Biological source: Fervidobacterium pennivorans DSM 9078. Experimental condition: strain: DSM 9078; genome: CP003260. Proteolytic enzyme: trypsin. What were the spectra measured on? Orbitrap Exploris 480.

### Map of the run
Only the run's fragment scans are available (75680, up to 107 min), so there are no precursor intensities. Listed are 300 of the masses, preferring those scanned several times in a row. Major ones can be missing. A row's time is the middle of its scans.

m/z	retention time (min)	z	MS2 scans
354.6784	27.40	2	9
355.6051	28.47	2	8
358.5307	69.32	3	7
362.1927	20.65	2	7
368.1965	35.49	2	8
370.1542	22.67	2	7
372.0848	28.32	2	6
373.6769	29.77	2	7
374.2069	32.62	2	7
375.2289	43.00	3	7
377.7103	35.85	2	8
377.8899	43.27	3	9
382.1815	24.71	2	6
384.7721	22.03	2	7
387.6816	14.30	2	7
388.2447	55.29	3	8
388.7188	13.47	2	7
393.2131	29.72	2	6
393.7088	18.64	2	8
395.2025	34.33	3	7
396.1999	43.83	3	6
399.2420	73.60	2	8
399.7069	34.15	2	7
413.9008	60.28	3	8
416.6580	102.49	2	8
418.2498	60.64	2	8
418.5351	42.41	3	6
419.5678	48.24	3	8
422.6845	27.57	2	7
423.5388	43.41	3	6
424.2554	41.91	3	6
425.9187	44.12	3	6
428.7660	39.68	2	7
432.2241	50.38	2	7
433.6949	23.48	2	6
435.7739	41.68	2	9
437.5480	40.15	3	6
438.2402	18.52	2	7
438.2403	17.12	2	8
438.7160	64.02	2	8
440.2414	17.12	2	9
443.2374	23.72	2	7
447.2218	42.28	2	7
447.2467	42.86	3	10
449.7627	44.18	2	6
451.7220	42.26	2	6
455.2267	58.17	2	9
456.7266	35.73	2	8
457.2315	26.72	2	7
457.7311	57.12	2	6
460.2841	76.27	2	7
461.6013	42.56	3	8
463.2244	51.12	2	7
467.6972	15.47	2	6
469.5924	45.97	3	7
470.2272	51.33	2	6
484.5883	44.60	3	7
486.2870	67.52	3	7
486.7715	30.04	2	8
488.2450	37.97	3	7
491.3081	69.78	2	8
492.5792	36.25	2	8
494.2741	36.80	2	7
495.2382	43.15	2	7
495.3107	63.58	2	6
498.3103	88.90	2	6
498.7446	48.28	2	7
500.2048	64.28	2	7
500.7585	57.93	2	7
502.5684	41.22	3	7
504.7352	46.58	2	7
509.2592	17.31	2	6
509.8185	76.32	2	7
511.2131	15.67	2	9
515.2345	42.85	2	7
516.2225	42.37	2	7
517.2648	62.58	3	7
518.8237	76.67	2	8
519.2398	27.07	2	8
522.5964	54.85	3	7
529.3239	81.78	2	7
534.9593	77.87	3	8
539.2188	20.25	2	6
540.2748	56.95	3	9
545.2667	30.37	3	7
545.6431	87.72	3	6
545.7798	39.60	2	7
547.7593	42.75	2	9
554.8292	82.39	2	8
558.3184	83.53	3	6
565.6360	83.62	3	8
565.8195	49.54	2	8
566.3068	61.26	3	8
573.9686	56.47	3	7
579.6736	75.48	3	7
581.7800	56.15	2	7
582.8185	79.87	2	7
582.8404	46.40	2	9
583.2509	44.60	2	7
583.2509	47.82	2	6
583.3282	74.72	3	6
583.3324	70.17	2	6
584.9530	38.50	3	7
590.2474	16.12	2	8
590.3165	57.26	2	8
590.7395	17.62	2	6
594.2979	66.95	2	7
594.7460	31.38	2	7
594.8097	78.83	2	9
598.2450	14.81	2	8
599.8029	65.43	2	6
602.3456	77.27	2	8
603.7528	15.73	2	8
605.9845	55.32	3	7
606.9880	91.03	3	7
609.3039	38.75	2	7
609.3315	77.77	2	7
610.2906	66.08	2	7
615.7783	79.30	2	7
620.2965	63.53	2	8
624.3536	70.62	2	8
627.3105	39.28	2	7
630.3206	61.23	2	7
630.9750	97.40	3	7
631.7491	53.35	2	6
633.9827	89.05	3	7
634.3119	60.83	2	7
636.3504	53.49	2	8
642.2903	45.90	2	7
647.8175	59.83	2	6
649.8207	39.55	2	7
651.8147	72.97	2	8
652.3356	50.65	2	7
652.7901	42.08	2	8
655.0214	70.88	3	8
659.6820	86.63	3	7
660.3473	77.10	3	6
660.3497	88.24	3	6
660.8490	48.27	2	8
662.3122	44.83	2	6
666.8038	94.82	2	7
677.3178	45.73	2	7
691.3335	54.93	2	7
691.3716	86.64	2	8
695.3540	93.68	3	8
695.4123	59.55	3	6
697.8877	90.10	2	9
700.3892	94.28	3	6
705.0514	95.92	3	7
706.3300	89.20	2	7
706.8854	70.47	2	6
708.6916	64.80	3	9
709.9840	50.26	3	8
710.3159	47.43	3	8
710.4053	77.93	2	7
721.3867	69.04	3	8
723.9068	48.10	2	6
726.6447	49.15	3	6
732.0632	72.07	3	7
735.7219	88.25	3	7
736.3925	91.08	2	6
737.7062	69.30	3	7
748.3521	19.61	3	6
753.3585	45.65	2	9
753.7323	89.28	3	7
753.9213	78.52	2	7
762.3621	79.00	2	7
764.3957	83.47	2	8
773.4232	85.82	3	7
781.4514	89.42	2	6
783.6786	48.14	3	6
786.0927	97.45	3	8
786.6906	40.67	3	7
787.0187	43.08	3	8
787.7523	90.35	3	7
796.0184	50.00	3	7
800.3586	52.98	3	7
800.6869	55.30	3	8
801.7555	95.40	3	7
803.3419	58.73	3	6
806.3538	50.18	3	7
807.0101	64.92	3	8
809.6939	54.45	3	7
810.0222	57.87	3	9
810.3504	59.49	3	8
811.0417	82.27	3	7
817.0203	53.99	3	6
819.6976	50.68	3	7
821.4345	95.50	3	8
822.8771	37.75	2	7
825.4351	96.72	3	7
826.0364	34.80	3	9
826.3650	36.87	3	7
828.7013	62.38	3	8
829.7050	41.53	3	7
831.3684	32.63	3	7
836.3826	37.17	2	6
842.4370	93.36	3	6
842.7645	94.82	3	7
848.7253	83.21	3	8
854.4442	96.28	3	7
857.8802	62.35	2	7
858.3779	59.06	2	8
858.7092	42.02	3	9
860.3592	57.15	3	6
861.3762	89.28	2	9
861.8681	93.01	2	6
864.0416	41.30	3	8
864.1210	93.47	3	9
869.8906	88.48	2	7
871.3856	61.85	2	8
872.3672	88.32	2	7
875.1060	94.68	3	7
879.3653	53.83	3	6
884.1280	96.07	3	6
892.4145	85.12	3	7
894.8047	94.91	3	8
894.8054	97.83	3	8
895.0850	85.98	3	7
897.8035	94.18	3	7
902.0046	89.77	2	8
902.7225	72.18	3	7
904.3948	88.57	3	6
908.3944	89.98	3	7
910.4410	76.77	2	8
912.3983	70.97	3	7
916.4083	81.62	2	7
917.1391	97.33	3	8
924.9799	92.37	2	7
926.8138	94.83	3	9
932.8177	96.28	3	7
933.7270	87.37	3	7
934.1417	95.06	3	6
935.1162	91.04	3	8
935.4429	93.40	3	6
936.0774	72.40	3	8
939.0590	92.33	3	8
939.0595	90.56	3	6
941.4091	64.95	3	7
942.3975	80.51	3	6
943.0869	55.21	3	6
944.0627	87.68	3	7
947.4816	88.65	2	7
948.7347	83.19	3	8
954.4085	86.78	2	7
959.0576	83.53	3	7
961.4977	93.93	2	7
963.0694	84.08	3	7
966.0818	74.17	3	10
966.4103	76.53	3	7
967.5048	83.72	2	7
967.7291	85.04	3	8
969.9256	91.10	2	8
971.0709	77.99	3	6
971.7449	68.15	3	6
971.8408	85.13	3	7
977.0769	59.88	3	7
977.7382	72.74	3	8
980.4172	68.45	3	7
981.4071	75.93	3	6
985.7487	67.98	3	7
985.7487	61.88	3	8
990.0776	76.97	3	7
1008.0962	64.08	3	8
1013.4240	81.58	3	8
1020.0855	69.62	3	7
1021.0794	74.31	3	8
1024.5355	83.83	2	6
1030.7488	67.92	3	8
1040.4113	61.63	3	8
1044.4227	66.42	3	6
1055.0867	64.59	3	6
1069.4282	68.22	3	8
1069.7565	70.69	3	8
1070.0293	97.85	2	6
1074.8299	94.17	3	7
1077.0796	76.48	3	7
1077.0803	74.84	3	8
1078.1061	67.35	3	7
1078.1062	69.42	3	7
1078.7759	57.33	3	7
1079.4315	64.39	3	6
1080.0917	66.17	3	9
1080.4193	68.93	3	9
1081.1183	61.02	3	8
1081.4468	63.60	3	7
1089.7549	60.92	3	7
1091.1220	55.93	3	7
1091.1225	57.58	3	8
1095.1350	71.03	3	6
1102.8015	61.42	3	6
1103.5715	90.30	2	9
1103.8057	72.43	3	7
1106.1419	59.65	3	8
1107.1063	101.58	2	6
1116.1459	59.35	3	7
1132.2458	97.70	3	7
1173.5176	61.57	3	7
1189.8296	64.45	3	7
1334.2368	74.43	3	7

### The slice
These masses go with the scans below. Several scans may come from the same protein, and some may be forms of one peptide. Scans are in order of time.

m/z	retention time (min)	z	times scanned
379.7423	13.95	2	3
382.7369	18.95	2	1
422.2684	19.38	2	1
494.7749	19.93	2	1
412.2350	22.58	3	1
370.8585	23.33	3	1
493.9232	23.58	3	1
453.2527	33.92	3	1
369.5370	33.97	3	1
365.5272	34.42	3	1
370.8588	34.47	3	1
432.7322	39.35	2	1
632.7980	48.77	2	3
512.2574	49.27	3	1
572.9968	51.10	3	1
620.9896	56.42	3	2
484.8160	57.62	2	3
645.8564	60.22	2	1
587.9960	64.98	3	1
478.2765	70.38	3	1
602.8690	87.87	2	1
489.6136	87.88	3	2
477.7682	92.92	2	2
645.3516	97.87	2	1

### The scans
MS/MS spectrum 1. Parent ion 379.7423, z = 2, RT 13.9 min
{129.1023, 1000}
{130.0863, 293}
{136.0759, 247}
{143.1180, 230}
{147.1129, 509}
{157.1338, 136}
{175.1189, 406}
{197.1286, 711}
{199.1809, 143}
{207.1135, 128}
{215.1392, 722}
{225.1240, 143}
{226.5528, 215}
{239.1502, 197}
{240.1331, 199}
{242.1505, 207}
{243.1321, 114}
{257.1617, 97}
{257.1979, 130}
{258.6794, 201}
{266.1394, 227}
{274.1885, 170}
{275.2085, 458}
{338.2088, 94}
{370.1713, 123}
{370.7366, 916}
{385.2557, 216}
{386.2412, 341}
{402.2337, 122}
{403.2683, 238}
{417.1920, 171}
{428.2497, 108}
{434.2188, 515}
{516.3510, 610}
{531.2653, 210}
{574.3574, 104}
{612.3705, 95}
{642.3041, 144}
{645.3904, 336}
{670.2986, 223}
Leading candidate: QLVSIAK [low]; or IAAVEKK [very low]
Different peptides fit this precursor.
Marked peaks (first sequence): y1-H2O 129.10 | y1-NH3 130.09 | y1 147.11 | b2-NH3 225.12 | b2 242.15 | precursor-H2O^2 370.74 | b4 428.25 | b6 612.37

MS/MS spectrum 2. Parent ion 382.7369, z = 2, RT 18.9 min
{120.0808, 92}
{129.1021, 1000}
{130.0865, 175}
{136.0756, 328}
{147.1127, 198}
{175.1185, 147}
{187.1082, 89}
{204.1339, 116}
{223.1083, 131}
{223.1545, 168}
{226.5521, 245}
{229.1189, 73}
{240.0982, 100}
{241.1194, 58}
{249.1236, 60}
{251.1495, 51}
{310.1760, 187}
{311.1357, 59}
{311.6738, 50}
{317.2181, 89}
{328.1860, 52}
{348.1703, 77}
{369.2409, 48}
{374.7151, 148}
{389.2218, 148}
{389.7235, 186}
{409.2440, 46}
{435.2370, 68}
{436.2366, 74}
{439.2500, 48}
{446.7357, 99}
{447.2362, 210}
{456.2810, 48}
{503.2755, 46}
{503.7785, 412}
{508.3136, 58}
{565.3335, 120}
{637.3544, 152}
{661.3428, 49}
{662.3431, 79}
Leading candidate: AKTFLGK [medium]
Marked peaks: immonium F 120.08 | y1-H2O 129.10 | y1-NH3 130.09 | y1 147.11 | y2-NH3 187.11 | y2 204.13 | y3 317.22 | y5 565.33

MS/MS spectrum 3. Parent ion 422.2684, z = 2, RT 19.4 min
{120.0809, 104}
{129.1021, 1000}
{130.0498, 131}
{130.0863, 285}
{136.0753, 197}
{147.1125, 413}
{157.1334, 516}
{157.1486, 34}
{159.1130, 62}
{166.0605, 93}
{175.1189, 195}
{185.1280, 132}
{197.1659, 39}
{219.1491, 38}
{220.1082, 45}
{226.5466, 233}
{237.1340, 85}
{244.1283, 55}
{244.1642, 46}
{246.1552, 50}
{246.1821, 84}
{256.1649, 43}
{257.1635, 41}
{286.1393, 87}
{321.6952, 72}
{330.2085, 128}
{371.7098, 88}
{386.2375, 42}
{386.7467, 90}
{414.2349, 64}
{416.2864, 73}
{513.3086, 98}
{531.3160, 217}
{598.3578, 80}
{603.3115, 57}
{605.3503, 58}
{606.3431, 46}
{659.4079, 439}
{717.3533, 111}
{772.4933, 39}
Leading candidate: ALKDGIVK [high]
Marked peaks: y1-H2O 129.10 | y1-NH3 130.09 | y1 147.11 | a2 157.13 | b2 185.13 | internal KD 244.13 | y2 246.18 | internal DGI 286.14 | y6-NH3^2 321.70 | y6^2 330.21 | y7^2 386.75 | internal LKDG 414.23 | y4 416.29 | y5-H2O 513.31 | y5 531.32 | b6 598.36 | y6 659.41 | y7 772.49

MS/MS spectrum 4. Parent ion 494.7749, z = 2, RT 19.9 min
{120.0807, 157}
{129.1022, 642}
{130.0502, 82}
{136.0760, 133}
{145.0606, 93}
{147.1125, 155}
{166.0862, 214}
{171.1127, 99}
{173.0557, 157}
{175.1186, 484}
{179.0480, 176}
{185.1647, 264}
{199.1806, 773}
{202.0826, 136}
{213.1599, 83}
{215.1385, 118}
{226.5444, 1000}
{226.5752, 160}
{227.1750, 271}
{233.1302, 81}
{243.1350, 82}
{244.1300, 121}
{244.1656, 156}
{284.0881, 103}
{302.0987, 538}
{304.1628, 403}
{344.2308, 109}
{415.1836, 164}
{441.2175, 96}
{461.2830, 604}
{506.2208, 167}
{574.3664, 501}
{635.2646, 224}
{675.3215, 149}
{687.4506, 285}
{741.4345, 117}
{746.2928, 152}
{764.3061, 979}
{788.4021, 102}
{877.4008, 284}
Leading candidate: DGELIGTKR [high]
Marked peaks: a2 145.06 | b2 173.06 | y1 175.12 | b3-H2O 284.09 | b3 302.10 | y6^2 344.23 | b4 415.18 | y4 461.28 | y5 574.37 | y6 687.45

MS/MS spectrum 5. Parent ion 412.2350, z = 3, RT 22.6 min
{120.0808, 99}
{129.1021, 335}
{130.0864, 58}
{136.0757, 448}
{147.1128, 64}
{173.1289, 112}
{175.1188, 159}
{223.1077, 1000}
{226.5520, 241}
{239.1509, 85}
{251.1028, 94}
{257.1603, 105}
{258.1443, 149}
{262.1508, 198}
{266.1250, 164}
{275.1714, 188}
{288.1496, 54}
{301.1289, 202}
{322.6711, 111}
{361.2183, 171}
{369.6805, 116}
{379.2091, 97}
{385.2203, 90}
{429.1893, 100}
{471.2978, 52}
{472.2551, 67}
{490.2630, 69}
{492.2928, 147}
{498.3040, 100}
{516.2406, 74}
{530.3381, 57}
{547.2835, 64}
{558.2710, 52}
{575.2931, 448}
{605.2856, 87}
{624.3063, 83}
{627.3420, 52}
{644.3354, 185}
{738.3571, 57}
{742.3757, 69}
Leading candidate: HGIALVPEDRK [fairly high]
Marked peaks: y1-H2O 129.10 | y1-NH3 130.09 | y1 147.11 | y5^2 322.67 | b4 379.21 | b5 492.29 | y4 547.28 | y5 644.34
Probably mixed in: VRELEDEVSR (3+, m/z 411.21): y1 175.12 | y2 262.15 | y3 361.22 | b3 385.22 | y4 490.26 | b4 498.30 | y5 605.29 | b5 627.34 | b6 742.38

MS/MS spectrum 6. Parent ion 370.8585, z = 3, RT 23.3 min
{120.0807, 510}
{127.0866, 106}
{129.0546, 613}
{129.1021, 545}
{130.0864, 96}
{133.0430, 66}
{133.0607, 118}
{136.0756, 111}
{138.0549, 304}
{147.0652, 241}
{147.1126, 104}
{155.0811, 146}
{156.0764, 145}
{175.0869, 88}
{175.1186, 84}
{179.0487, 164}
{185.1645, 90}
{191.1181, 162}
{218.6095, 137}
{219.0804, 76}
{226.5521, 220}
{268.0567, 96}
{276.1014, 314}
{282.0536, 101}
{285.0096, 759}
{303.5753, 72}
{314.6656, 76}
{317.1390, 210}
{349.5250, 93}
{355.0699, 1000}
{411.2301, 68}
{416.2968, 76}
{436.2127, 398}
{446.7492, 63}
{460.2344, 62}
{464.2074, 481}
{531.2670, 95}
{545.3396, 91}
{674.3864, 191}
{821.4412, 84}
Leading candidate: AM[+15.9949]AFEEIRK [high]
Marked peaks: immonium F 120.08 | y1-H2O 129.10 | y1-NH3 130.09 | y1 147.11 | b2-CH4SO 155.08 | b2 219.08 | precursor-CH4SO^3 349.53 | y6^2 411.23 | y3 416.30 | y7^2 446.75 | y4 545.34 | y5 674.39 | y6 821.44

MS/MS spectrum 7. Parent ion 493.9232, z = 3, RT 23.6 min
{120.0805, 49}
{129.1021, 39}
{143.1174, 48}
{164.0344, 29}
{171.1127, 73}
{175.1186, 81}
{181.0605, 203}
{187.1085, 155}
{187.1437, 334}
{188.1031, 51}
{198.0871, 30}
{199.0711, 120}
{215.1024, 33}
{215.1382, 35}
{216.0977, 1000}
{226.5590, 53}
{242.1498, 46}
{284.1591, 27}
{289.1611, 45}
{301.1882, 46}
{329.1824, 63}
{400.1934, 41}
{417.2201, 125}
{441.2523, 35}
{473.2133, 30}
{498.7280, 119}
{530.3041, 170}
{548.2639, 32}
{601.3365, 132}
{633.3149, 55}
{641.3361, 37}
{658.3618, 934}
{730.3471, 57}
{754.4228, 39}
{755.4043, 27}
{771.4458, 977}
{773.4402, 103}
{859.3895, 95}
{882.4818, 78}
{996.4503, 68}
Leading candidate: TIAVVHEEGPTNGR [fairly high]
Marked peaks: y1 175.12 | a2 187.14 | b2 215.14 | y9^2 498.73 | y10^2 548.26 | y12^2 633.31 | y7 730.35 | y8 859.39 | y9 996.45
Probably mixed in: SQLGAIQNR (2+, m/z 493.77): b2 216.10 | y2 289.16 | b3 329.18 | y3 417.22 | y4 530.30 | y5 601.34 | y6 658.36 | y7 771.45

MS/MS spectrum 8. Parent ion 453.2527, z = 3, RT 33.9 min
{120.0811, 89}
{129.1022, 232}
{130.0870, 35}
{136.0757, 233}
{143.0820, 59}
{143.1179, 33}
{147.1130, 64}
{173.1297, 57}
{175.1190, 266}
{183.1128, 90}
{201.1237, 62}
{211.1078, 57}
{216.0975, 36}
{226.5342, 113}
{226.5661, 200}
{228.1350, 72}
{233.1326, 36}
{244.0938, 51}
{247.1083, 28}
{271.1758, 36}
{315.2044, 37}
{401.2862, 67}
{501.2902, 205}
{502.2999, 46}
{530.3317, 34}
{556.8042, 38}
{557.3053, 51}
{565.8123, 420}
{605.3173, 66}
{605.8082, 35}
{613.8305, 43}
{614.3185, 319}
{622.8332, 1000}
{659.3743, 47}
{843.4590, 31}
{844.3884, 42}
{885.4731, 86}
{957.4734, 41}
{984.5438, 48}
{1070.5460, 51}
Leading candidate: INEVSREELIR [high]
Marked peaks: y1 175.12 | b2-NH3 211.11 | internal NE-CO 216.10 | b2 228.14 | internal NE 244.09 | y2-NH3 271.18 | y3 401.29 | y8^2 501.29 | y4 530.33 | y9-H2O^2 556.80 | y9-NH3^2 557.31 | y9^2 565.81 | y10-H2O^2 613.83 | y10-NH3^2 614.32 | y10^2 622.83 | y5 659.37 | y7-NH3 885.47 | b8 957.47 | y8-NH3 984.54 | b9 1070.55

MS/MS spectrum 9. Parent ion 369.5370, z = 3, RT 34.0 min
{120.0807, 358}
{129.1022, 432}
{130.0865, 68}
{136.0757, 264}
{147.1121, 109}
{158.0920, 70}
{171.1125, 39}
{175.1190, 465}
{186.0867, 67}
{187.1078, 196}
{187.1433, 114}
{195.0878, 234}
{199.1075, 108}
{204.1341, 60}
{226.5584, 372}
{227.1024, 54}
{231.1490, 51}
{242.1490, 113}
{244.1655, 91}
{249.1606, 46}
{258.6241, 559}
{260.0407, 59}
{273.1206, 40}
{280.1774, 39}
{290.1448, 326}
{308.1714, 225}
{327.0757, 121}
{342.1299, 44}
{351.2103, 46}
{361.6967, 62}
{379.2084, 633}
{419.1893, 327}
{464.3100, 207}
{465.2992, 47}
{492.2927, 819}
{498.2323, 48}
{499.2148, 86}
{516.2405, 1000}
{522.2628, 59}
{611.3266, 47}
Against scan 5, this peptide measures about 128.09 Da lighter. Recurring here: scan 5's b4 and b5. Shifted by that mass, divided by the ion's charge: that scan's y4 to 419.19 (y3 here), y5 to 516.24 (y4 here), y5^2 to 258.62 (y4^2 here).
Leading candidate: HGIALVPEDR [high]
Marked peaks: y1-NH3 158.09 | internal GI 171.11 | y1 175.12 | b2 195.09 | internal PE-CO 199.11 | internal PE 227.10 | internal GIA 242.15 | y4^2 258.62 | y2-NH3 273.12 | a3 280.18 | y2 290.14 | b3 308.17 | internal PED 342.13 | b4 379.21 | y3 419.19 | b5 492.29 | y4-H2O 498.23 | y4-NH3 499.21 | y4 516.24

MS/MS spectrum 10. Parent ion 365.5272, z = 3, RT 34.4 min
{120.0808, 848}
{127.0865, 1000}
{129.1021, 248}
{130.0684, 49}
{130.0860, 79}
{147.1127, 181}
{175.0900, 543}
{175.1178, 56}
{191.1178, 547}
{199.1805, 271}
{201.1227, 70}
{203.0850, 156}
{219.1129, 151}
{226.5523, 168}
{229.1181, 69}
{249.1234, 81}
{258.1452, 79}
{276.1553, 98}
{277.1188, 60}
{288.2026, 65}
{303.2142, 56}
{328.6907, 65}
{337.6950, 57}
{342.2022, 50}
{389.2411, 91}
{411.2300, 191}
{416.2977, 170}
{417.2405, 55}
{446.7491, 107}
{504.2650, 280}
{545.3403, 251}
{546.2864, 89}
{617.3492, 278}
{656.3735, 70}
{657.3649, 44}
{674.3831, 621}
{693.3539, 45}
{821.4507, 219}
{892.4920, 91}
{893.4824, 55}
Relative to scan 6, this peptide measures about 15.99 Da lighter. Recurring here: scan 6's y1, y3, y4, y5, y6, y6^2 and y7^2. Shifted by that mass: that scan's b2 to 203.09.
Leading candidate: AMAFEEIRK [high]
Marked peaks: immonium F 120.08 | y1-H2O 129.10 | y1-NH3 130.09 | y1 147.11 | a2 175.09 | internal AF-CO 191.12 | b2 203.09 | internal AF 219.11 | internal FE-CO 249.12 | internal FE 277.12 | y2 303.21 | y5-H2O^2 328.69 | y5^2 337.70 | y6^2 411.23 | y3 416.30 | y7^2 446.75 | y4 545.34 | y5-H2O 656.37 | y5 674.38 | y6 821.45 | y7 892.49

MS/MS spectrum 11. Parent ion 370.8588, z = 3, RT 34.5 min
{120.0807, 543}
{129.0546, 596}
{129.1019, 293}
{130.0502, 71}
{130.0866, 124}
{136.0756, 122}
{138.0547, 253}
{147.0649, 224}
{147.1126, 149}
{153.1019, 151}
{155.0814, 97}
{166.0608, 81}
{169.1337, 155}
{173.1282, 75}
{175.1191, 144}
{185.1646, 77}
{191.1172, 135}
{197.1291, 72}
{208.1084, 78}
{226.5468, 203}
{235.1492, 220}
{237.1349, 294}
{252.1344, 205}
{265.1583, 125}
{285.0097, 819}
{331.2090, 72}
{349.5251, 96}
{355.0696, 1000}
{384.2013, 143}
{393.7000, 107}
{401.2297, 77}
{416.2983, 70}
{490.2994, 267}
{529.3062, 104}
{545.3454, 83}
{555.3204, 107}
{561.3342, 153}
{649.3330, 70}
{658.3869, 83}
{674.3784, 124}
Same precursor as scan 6, but 11 min later. The peaks in common include scan 6's y1, y3, y4 and y5.
Leading candidate: AM[+15.9949]AFEEIRK [fairly high]
Marked peaks: immonium F 120.08 | y1-H2O 129.10 | y1-NH3 130.09 | y1 147.11 | b2-CH4SO 155.08 | precursor-CH4SO^3 349.53 | y3 416.30 | y4 545.35 | y5 674.38

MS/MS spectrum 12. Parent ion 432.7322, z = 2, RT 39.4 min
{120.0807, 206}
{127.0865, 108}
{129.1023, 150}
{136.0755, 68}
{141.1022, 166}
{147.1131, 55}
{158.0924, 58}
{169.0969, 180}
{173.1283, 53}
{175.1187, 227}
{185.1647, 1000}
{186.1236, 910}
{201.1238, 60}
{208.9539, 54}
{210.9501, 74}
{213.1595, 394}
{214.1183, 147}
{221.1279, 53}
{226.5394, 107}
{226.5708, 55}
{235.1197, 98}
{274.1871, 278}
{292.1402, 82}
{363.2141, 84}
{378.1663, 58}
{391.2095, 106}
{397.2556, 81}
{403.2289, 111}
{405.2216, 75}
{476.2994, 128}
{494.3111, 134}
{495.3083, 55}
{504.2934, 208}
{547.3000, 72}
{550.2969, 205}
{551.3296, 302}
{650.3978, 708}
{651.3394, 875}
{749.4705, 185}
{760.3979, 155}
Leading candidate: NVTFEVR [fairly high]
Marked peaks: immonium F 120.08 | y1-NH3 158.09 | y1 175.12 | a2 186.12 | b2 214.12 | y2 274.19 | internal TFE 378.17 | y3 403.23 | y4 550.30 | y5 651.34

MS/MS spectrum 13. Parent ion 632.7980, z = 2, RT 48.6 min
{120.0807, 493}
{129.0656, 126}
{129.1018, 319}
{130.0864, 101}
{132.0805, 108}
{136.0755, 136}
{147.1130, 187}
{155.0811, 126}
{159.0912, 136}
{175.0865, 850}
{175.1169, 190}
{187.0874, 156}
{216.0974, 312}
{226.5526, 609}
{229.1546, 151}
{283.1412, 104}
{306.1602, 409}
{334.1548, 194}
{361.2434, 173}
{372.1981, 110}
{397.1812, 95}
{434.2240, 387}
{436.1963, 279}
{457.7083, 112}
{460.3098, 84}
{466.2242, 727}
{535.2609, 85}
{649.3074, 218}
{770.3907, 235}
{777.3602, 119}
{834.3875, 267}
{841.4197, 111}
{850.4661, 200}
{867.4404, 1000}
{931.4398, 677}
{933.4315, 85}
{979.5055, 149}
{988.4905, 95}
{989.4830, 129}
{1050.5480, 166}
Leading candidate: FWPGQNVGM[+15.9949]GR [high]
Marked peaks: immonium F 120.08 | immonium W 159.09 | y1 175.12 | internal PGQ 283.14 | a2 306.16 | b2 334.15 | y4-CH4SO 372.20 | internal PGQN 397.18 | y9-CH4SO^2 434.22 | y4 436.20 | y9-NH3^2 457.71 | y9^2 466.22 | y5 535.26 | y6 649.31 | y8-CH4SO 770.39 | y7 777.36 | y8 834.39 | y9-CH4SO 867.44 | y9 931.44
Probably mixed in: TNAENEFVTIK (2+, m/z 633.32): y1 147.11 | b2 216.10 | y3 361.24 | y4 460.31 | y7 850.47 | y8 979.51 | y9 1050.55

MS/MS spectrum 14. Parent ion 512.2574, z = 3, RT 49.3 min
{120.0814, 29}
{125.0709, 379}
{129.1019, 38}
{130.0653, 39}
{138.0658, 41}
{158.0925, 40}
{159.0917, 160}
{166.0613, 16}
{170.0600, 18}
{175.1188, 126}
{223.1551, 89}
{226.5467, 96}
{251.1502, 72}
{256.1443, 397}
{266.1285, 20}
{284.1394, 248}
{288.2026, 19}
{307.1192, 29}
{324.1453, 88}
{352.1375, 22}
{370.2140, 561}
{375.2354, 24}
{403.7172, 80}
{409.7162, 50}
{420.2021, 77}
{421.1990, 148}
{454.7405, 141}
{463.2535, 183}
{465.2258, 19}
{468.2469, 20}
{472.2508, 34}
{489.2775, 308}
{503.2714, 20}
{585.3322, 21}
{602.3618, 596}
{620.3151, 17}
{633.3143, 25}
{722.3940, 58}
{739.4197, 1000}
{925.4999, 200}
Leading candidate: GTKFWPGQNVGMGR [fairly high]
Marked peaks: immonium F 120.08 | y1-NH3 158.09 | immonium W 159.09 | y1 175.12 | y4 420.20 | b5 620.32 | y6 633.31

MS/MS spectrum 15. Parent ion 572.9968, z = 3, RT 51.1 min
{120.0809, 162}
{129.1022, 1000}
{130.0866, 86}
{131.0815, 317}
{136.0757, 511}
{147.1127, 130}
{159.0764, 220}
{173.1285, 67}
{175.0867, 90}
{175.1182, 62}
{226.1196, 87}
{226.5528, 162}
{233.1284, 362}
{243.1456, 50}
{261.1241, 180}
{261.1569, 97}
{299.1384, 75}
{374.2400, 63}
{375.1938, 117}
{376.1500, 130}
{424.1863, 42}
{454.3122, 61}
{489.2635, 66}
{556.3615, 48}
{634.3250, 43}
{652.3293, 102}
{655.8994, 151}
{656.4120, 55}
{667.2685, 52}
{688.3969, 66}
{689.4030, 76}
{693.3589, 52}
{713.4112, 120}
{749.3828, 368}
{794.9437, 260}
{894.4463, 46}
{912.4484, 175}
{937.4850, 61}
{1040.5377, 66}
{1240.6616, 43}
Leading candidate: KYDGERVIAGNIILR [fairly high]
Marked peaks: immonium Y 136.08 | y1 175.12 | y12^2 655.90 | y13^2 713.41 | y14^2 794.94

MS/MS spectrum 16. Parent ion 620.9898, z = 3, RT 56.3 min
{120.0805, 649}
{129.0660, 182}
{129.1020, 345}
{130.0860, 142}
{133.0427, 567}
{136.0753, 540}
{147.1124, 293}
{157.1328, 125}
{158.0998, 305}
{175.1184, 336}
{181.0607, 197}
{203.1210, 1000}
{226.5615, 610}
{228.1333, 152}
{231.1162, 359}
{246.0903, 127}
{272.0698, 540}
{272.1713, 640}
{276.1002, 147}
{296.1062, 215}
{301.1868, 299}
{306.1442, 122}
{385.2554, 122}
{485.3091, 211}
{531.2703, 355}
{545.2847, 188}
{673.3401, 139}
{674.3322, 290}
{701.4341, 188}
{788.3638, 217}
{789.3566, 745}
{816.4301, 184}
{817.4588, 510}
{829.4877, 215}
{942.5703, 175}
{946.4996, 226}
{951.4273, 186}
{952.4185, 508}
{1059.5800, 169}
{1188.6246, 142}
Leading candidate: MVLNNTELEPSKNMLK [fairly high]
Marked peaks: y1-H2O 129.10 | y1-NH3 130.09 | y1 147.11 | a2 203.12 | b2 231.12 | y7 817.46 | y8 946.50 | y9 1059.58 | y10 1188.62

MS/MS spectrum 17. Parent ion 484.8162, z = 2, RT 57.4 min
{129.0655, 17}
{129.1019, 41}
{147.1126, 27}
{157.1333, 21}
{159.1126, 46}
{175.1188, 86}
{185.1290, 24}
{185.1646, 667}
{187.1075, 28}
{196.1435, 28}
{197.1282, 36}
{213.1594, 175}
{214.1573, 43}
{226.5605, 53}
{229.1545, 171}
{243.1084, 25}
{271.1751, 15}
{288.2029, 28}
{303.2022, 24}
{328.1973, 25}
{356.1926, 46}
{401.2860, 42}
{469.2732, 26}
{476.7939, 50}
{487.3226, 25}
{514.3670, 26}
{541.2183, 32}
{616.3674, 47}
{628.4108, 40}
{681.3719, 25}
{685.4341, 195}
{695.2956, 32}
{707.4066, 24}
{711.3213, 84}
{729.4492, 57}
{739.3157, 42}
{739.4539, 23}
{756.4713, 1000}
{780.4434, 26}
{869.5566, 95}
Leading candidate: VIAGNIILR [high]
Marked peaks: internal AG 129.07 | internal IA-CO 157.13 | y1 175.12 | internal IA 185.13 | a2 185.16 | b2 213.16 | internal AGN 243.11 | y2-NH3 271.18 | y2 288.20 | internal IAGN 356.19 | y3 401.29 | y4 514.37 | y5 628.41 | y6 685.43 | y7 756.47 | y8 869.56
Probably mixed in: QILEAIGVK (2+, m/z 485.80): y1 147.11 | y3 303.20 | y5 487.32 | y6 616.37 | y7 729.45

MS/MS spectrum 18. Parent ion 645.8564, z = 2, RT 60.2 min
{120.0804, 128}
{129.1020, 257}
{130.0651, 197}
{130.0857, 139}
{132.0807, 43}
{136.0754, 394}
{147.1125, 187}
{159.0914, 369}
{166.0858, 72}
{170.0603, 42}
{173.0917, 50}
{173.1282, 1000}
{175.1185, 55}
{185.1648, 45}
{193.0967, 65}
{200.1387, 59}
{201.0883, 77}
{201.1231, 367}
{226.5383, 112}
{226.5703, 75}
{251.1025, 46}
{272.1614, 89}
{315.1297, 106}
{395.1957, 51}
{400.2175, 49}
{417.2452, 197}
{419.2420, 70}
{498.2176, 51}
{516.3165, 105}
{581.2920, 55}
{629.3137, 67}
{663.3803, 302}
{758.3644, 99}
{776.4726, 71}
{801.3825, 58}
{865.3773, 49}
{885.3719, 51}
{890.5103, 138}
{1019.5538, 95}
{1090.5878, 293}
Leading candidate: TVAENIFVGNVK [high]
Marked peaks: immonium F 120.08 | y1-H2O 129.10 | y1-NH3 130.09 | y1 147.11 | internal AE-CO 173.09 | a2 173.13 | internal AE 201.09 | b2 201.12 | b3 272.16 | internal AEN 315.13 | y4-NH3 400.22 | y4 417.25 | b5-NH3 498.22 | y5 516.32 | y6 663.38 | b7-NH3 758.36 | y7 776.47 | y8 890.51 | y9 1019.55 | y10 1090.59

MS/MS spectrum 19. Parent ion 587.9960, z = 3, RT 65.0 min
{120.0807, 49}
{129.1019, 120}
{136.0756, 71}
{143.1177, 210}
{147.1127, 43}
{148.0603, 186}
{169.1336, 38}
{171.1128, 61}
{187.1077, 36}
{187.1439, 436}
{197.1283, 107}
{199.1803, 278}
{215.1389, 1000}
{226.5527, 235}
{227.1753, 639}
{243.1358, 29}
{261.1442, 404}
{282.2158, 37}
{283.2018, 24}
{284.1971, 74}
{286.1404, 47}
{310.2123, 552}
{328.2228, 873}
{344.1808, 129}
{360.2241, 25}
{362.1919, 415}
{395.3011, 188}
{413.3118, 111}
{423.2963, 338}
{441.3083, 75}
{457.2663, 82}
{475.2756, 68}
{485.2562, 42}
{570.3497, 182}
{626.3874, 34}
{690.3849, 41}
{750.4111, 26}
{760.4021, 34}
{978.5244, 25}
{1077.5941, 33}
Leading candidate: GIDVATKVEVYNIVNK [fairly high]
Marked peaks: y1-H2O 129.10 | immonium Y 136.08 | a2 143.12 | y1 147.11 | b2 171.11 | b3 286.14 | y3 360.22 | y6 750.41 | y8 978.52 | y9 1077.59

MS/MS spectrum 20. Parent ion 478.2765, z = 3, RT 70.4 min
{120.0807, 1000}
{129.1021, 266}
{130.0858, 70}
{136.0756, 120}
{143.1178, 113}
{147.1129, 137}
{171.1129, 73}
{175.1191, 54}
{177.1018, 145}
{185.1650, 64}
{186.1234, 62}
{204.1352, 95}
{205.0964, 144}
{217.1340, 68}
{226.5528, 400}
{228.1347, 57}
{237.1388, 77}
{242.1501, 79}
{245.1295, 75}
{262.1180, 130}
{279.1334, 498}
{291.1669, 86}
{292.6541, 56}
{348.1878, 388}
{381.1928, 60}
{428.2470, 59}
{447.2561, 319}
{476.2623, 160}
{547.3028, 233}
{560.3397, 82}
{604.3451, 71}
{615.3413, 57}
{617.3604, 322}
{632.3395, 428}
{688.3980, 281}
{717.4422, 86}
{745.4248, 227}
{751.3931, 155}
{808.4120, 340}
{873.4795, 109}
Leading candidate: KGEIFGIAGLVGSGK [high]
Marked peaks: immonium F 120.08 | y1-H2O 129.10 | y1-NH3 130.09 | internal GI-CO 143.12 | y1 147.11 | internal GI 171.11 | internal FG-CO 177.10 | b2 186.12 | y2 204.14 | internal FG 205.10 | internal GIA 242.15 | y3 291.17 | y4 348.19 | b4 428.25 | y5 447.26 | y6 560.34 | a6 604.35 | b13^2 615.34 | y7 617.36 | b6 632.34 | y8 688.40 | b7 745.42 | b9 873.48

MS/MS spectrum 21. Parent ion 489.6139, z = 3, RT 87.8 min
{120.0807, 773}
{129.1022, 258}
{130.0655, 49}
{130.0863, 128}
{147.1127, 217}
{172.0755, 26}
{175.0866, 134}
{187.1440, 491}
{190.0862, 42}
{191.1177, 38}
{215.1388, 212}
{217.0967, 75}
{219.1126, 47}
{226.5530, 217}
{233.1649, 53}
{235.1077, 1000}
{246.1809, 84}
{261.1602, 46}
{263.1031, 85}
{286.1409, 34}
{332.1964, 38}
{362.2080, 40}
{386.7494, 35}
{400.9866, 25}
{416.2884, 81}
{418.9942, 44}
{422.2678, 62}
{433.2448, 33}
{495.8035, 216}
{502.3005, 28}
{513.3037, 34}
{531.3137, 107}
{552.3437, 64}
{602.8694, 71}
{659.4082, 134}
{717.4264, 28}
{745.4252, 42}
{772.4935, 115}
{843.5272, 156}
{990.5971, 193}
Compared with scan 3, this peptide measures about 623.30 Da heavier. Shared peaks include scan 3's y1, y2, y4, y5, y6, y7 and y7^2.
Leading candidate: DFTLFALKDGIVK [high]
Marked peaks: immonium F 120.08 | y1-H2O 129.10 | y1-NH3 130.09 | y1 147.11 | internal TL-CO 187.14 | internal FA-CO 191.12 | internal TL 215.14 | internal FA 219.11 | internal LF-CO 233.16 | a2 235.11 | y2 246.18 | internal LF 261.16 | b2 263.10 | internal DGI 286.14 | internal LFA 332.20 | internal FTL 362.21 | y7^2 386.75 | y4 416.29 | y8^2 422.27 | internal TLFA 433.24 | y9^2 495.80 | y5-H2O 513.30 | y5 531.31 | y10^2 552.34 | y11^2 602.87 | y6 659.41 | y7 772.49 | y8 843.53 | y9 990.60

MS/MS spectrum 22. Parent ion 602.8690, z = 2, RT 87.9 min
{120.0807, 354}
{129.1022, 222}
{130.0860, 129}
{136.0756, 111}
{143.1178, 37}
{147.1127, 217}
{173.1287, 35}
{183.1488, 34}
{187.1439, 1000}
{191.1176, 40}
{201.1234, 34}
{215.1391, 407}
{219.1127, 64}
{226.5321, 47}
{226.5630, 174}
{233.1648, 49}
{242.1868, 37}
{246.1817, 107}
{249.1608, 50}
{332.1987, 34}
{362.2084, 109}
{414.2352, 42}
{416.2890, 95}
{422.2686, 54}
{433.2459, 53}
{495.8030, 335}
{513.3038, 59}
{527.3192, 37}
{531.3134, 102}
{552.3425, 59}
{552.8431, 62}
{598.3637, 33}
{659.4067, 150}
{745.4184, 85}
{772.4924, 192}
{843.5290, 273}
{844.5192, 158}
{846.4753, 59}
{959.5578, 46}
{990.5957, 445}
Compared with scan 21, this peptide measures about 262.10 Da lighter. Shared peaks include that scan's y5, y6, y7, y8, y8^2, y9, y9^2 and y10^2.
Leading candidate: TLFALKDGIVK [high]
Marked peaks: immonium F 120.08 | y1-H2O 129.10 | y1-NH3 130.09 | y1 147.11 | a2 187.14 | internal FA-CO 191.12 | b2 215.14 | internal FA 219.11 | internal LK 242.19 | y2 246.18 | internal LFA 332.20 | b3 362.21 | internal LKDG 414.24 | y4 416.29 | y8^2 422.27 | b4 433.25 | y9^2 495.80 | y5-H2O 513.30 | y5 531.31 | y10^2 552.34 | y10^2 isotope 552.84 | y6 659.41 | y7 772.49 | y8 843.53 | b8 846.48 | b9 959.56 | y9 990.60

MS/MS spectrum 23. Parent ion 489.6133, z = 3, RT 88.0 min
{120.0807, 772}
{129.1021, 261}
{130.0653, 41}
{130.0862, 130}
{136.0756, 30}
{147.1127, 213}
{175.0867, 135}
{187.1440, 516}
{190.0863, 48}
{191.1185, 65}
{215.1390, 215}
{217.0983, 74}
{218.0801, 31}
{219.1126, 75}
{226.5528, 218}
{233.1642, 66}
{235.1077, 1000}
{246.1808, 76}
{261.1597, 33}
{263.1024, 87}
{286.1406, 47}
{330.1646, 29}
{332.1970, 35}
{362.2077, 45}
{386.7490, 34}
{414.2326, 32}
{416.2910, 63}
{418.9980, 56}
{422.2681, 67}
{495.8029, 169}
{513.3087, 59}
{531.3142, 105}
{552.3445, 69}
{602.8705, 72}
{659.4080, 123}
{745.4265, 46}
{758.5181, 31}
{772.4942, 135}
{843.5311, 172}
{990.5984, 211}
The same precursor as scan 21 and at about the same time. Shared peaks include scan 21's y7, y7^2, y8, y8^2, y9, y9^2, y10^2 and y11^2.
Leading candidate: DFTLFALKDGIVK [high]
Marked peaks: immonium F 120.08 | y1-H2O 129.10 | y1-NH3 130.09 | y1 147.11 | internal TL-CO 187.14 | internal FA-CO 191.12 | internal TL 215.14 | internal FA 219.11 | internal LF-CO 233.16 | a2 235.11 | y2 246.18 | internal LF 261.16 | b2 263.10 | internal DGI 286.14 | internal LFA 332.20 | internal FTL 362.21 | y7^2 386.75 | internal LKDG 414.23 | y4 416.29 | y8^2 422.27 | y9^2 495.80 | y5 531.31 | y10^2 552.34 | y11^2 602.87 | y6 659.41 | y7 772.49 | y8 843.53 | y9 990.60

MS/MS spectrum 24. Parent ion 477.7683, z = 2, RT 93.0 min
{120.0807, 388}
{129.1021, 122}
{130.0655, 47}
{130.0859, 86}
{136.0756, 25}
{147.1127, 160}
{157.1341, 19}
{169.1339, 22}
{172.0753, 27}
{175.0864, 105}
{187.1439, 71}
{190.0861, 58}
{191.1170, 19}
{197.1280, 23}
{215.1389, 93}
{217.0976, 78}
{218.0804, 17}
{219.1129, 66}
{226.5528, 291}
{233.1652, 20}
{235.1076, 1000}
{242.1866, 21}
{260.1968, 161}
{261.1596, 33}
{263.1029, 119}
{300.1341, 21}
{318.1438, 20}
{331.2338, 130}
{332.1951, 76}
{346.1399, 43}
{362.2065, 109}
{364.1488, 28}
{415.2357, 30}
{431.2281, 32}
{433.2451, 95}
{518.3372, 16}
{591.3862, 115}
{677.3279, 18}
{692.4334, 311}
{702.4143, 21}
Relative to scan 23, the neutral mass is about 512.30 Da lighter. Shared peaks include scan 23's b2 and y1. Shifted by that mass: scan 23's y7 to 260.20 (y2 here), y8 to 331.23 (y3 here).
Leading candidate: DFTLFALK [high]
Marked peaks: immonium F 120.08 | y1-H2O 129.10 | y1-NH3 130.09 | y1 147.11 | internal TL-CO 187.14 | internal FA-CO 191.12 | internal TL-H2O 197.13 | internal TL 215.14 | internal FA 219.11 | internal LF-CO 233.17 | a2 235.11 | y2-H2O 242.19 | y2 260.20 | internal LF 261.16 | b2 263.10 | y3 331.23 | internal LFA 332.20 | b3-H2O 346.14 | internal FTL 362.21 | b3 364.15 | internal TLFA 433.25 | y5 591.39 | b6-H2O 677.33 | y6 692.43

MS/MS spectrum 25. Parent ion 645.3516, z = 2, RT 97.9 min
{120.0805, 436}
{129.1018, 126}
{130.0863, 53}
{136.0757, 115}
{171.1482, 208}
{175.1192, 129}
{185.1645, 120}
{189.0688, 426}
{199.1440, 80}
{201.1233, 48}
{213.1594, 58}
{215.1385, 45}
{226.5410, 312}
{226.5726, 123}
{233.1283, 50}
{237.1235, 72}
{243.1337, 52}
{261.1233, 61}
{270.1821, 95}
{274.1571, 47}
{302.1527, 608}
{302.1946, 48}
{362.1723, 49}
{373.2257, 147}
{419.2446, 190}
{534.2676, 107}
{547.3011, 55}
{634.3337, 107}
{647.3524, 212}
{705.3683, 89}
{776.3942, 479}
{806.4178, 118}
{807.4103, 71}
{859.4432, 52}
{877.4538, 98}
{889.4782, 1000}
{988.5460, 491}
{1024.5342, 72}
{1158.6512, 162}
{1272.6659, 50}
Leading candidate: MGLVLELDLMR [high]
Marked peaks: y1 175.12 | internal LV-CO 185.16 | b2 189.07 | internal LV 213.16 | internal LE-CO 215.14 | internal LE 243.13 | internal GLV 270.18 | a3 274.16 | b3 302.15 | y3 419.24 | y4 534.27 | y5 647.35 | y6 776.39 | y7 889.48 | y8 988.55 | y10 1158.65

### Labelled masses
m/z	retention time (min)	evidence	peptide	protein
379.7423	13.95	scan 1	QLVSIAK (only a guess)	Monosaccharide ABC transporter ATP-binding protein, CUT2 family (H9U9W6), if the peptide is right
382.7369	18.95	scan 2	AKTFLGK (uncertain)	O-antigen polysaccharide polymerase Wzy (H9U9S7), if the peptide is right
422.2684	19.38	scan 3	ALKDGIVK	Large ribosomal subunit protein bL27 (H9U9R2)
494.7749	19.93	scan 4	DGELIGTKR	Monosaccharide ABC transporter ATP-binding protein, CUT2 family (H9U9W6)
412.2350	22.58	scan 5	HGIALVPEDRK	Monosaccharide ABC transporter ATP-binding protein, CUT2 family (H9U9W6)
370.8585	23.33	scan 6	AM[+15.9949]AFEEIRK	Monosaccharide ABC transporter ATP-binding protein, CUT2 family (H9U9W6)
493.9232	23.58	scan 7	TIAVVHEEGPTNGR	O-antigen polysaccharide polymerase Wzy (H9U9S7)
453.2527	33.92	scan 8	INEVSREELIR	Monosaccharide ABC transporter ATP-binding protein, CUT2 family (H9U9W6)
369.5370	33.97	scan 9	HGIALVPEDR	Monosaccharide ABC transporter ATP-binding protein, CUT2 family (H9U9W6)
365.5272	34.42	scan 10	AMAFEEIRK	Monosaccharide ABC transporter ATP-binding protein, CUT2 family (H9U9W6)
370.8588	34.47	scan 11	AM[+15.9949]AFEEIRK	Monosaccharide ABC transporter ATP-binding protein, CUT2 family (H9U9W6)
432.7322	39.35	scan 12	NVTFEVR	Monosaccharide ABC transporter ATP-binding protein, CUT2 family (H9U9W6)
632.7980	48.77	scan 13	FWPGQNVGM[+15.9949]GR	Large ribosomal subunit protein bL27 (H9U9R2)
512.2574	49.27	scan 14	GTKFWPGQNVGMGR	Large ribosomal subunit protein bL27 (H9U9R2)
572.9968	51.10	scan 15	KYDGERVIAGNIILR	Large ribosomal subunit protein bL27 (H9U9R2)
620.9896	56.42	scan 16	MVLNNTELEPSKNMLK	Monosaccharide ABC transporter ATP-binding protein, CUT2 family (H9U9W6)
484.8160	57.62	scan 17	VIAGNIILR	Large ribosomal subunit protein bL27 (H9U9R2)
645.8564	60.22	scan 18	TVAENIFVGNVK	Monosaccharide ABC transporter ATP-binding protein, CUT2 family (H9U9W6)
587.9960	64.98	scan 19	GIDVATKVEVYNIVNK	Monosaccharide ABC transporter ATP-binding protein, CUT2 family (H9U9W6)
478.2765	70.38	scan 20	KGEIFGIAGLVGSGK	Monosaccharide ABC transporter ATP-binding protein, CUT2 family (H9U9W6)
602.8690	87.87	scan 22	TLFALKDGIVK	Large ribosomal subunit protein bL27 (H9U9R2)
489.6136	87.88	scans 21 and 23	DFTLFALKDGIVK	Large ribosomal subunit protein bL27 (H9U9R2)
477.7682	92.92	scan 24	DFTLFALK	Large ribosomal subunit protein bL27 (H9U9R2)
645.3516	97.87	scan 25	MGLVLELDLMR	Monosaccharide ABC transporter ATP-binding protein, CUT2 family (H9U9W6)

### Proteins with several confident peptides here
- Scans 3, 13, 14, 15, 17, 21, 22, 23 and 24: 8 peptides of Large ribosomal subunit protein bL27 (Ferpe_0093, H9U9R2). These scans cover residues 31-45 and 48-74 of its 90 residues.
- Scans 4, 5, 6, 8, 9, 10, 11, 12, 16, 18, 19, 20 and 25: 11 peptides of Monosaccharide ABC transporter ATP-binding protein, CUT2 family (Ferpe_0156, H9U9W6). These scans cover residues 96-107, 214-233, 269-290, 308-334, 336-346, 369-377 and 421-436 of its 492 residues. Scan 1 may belong here too.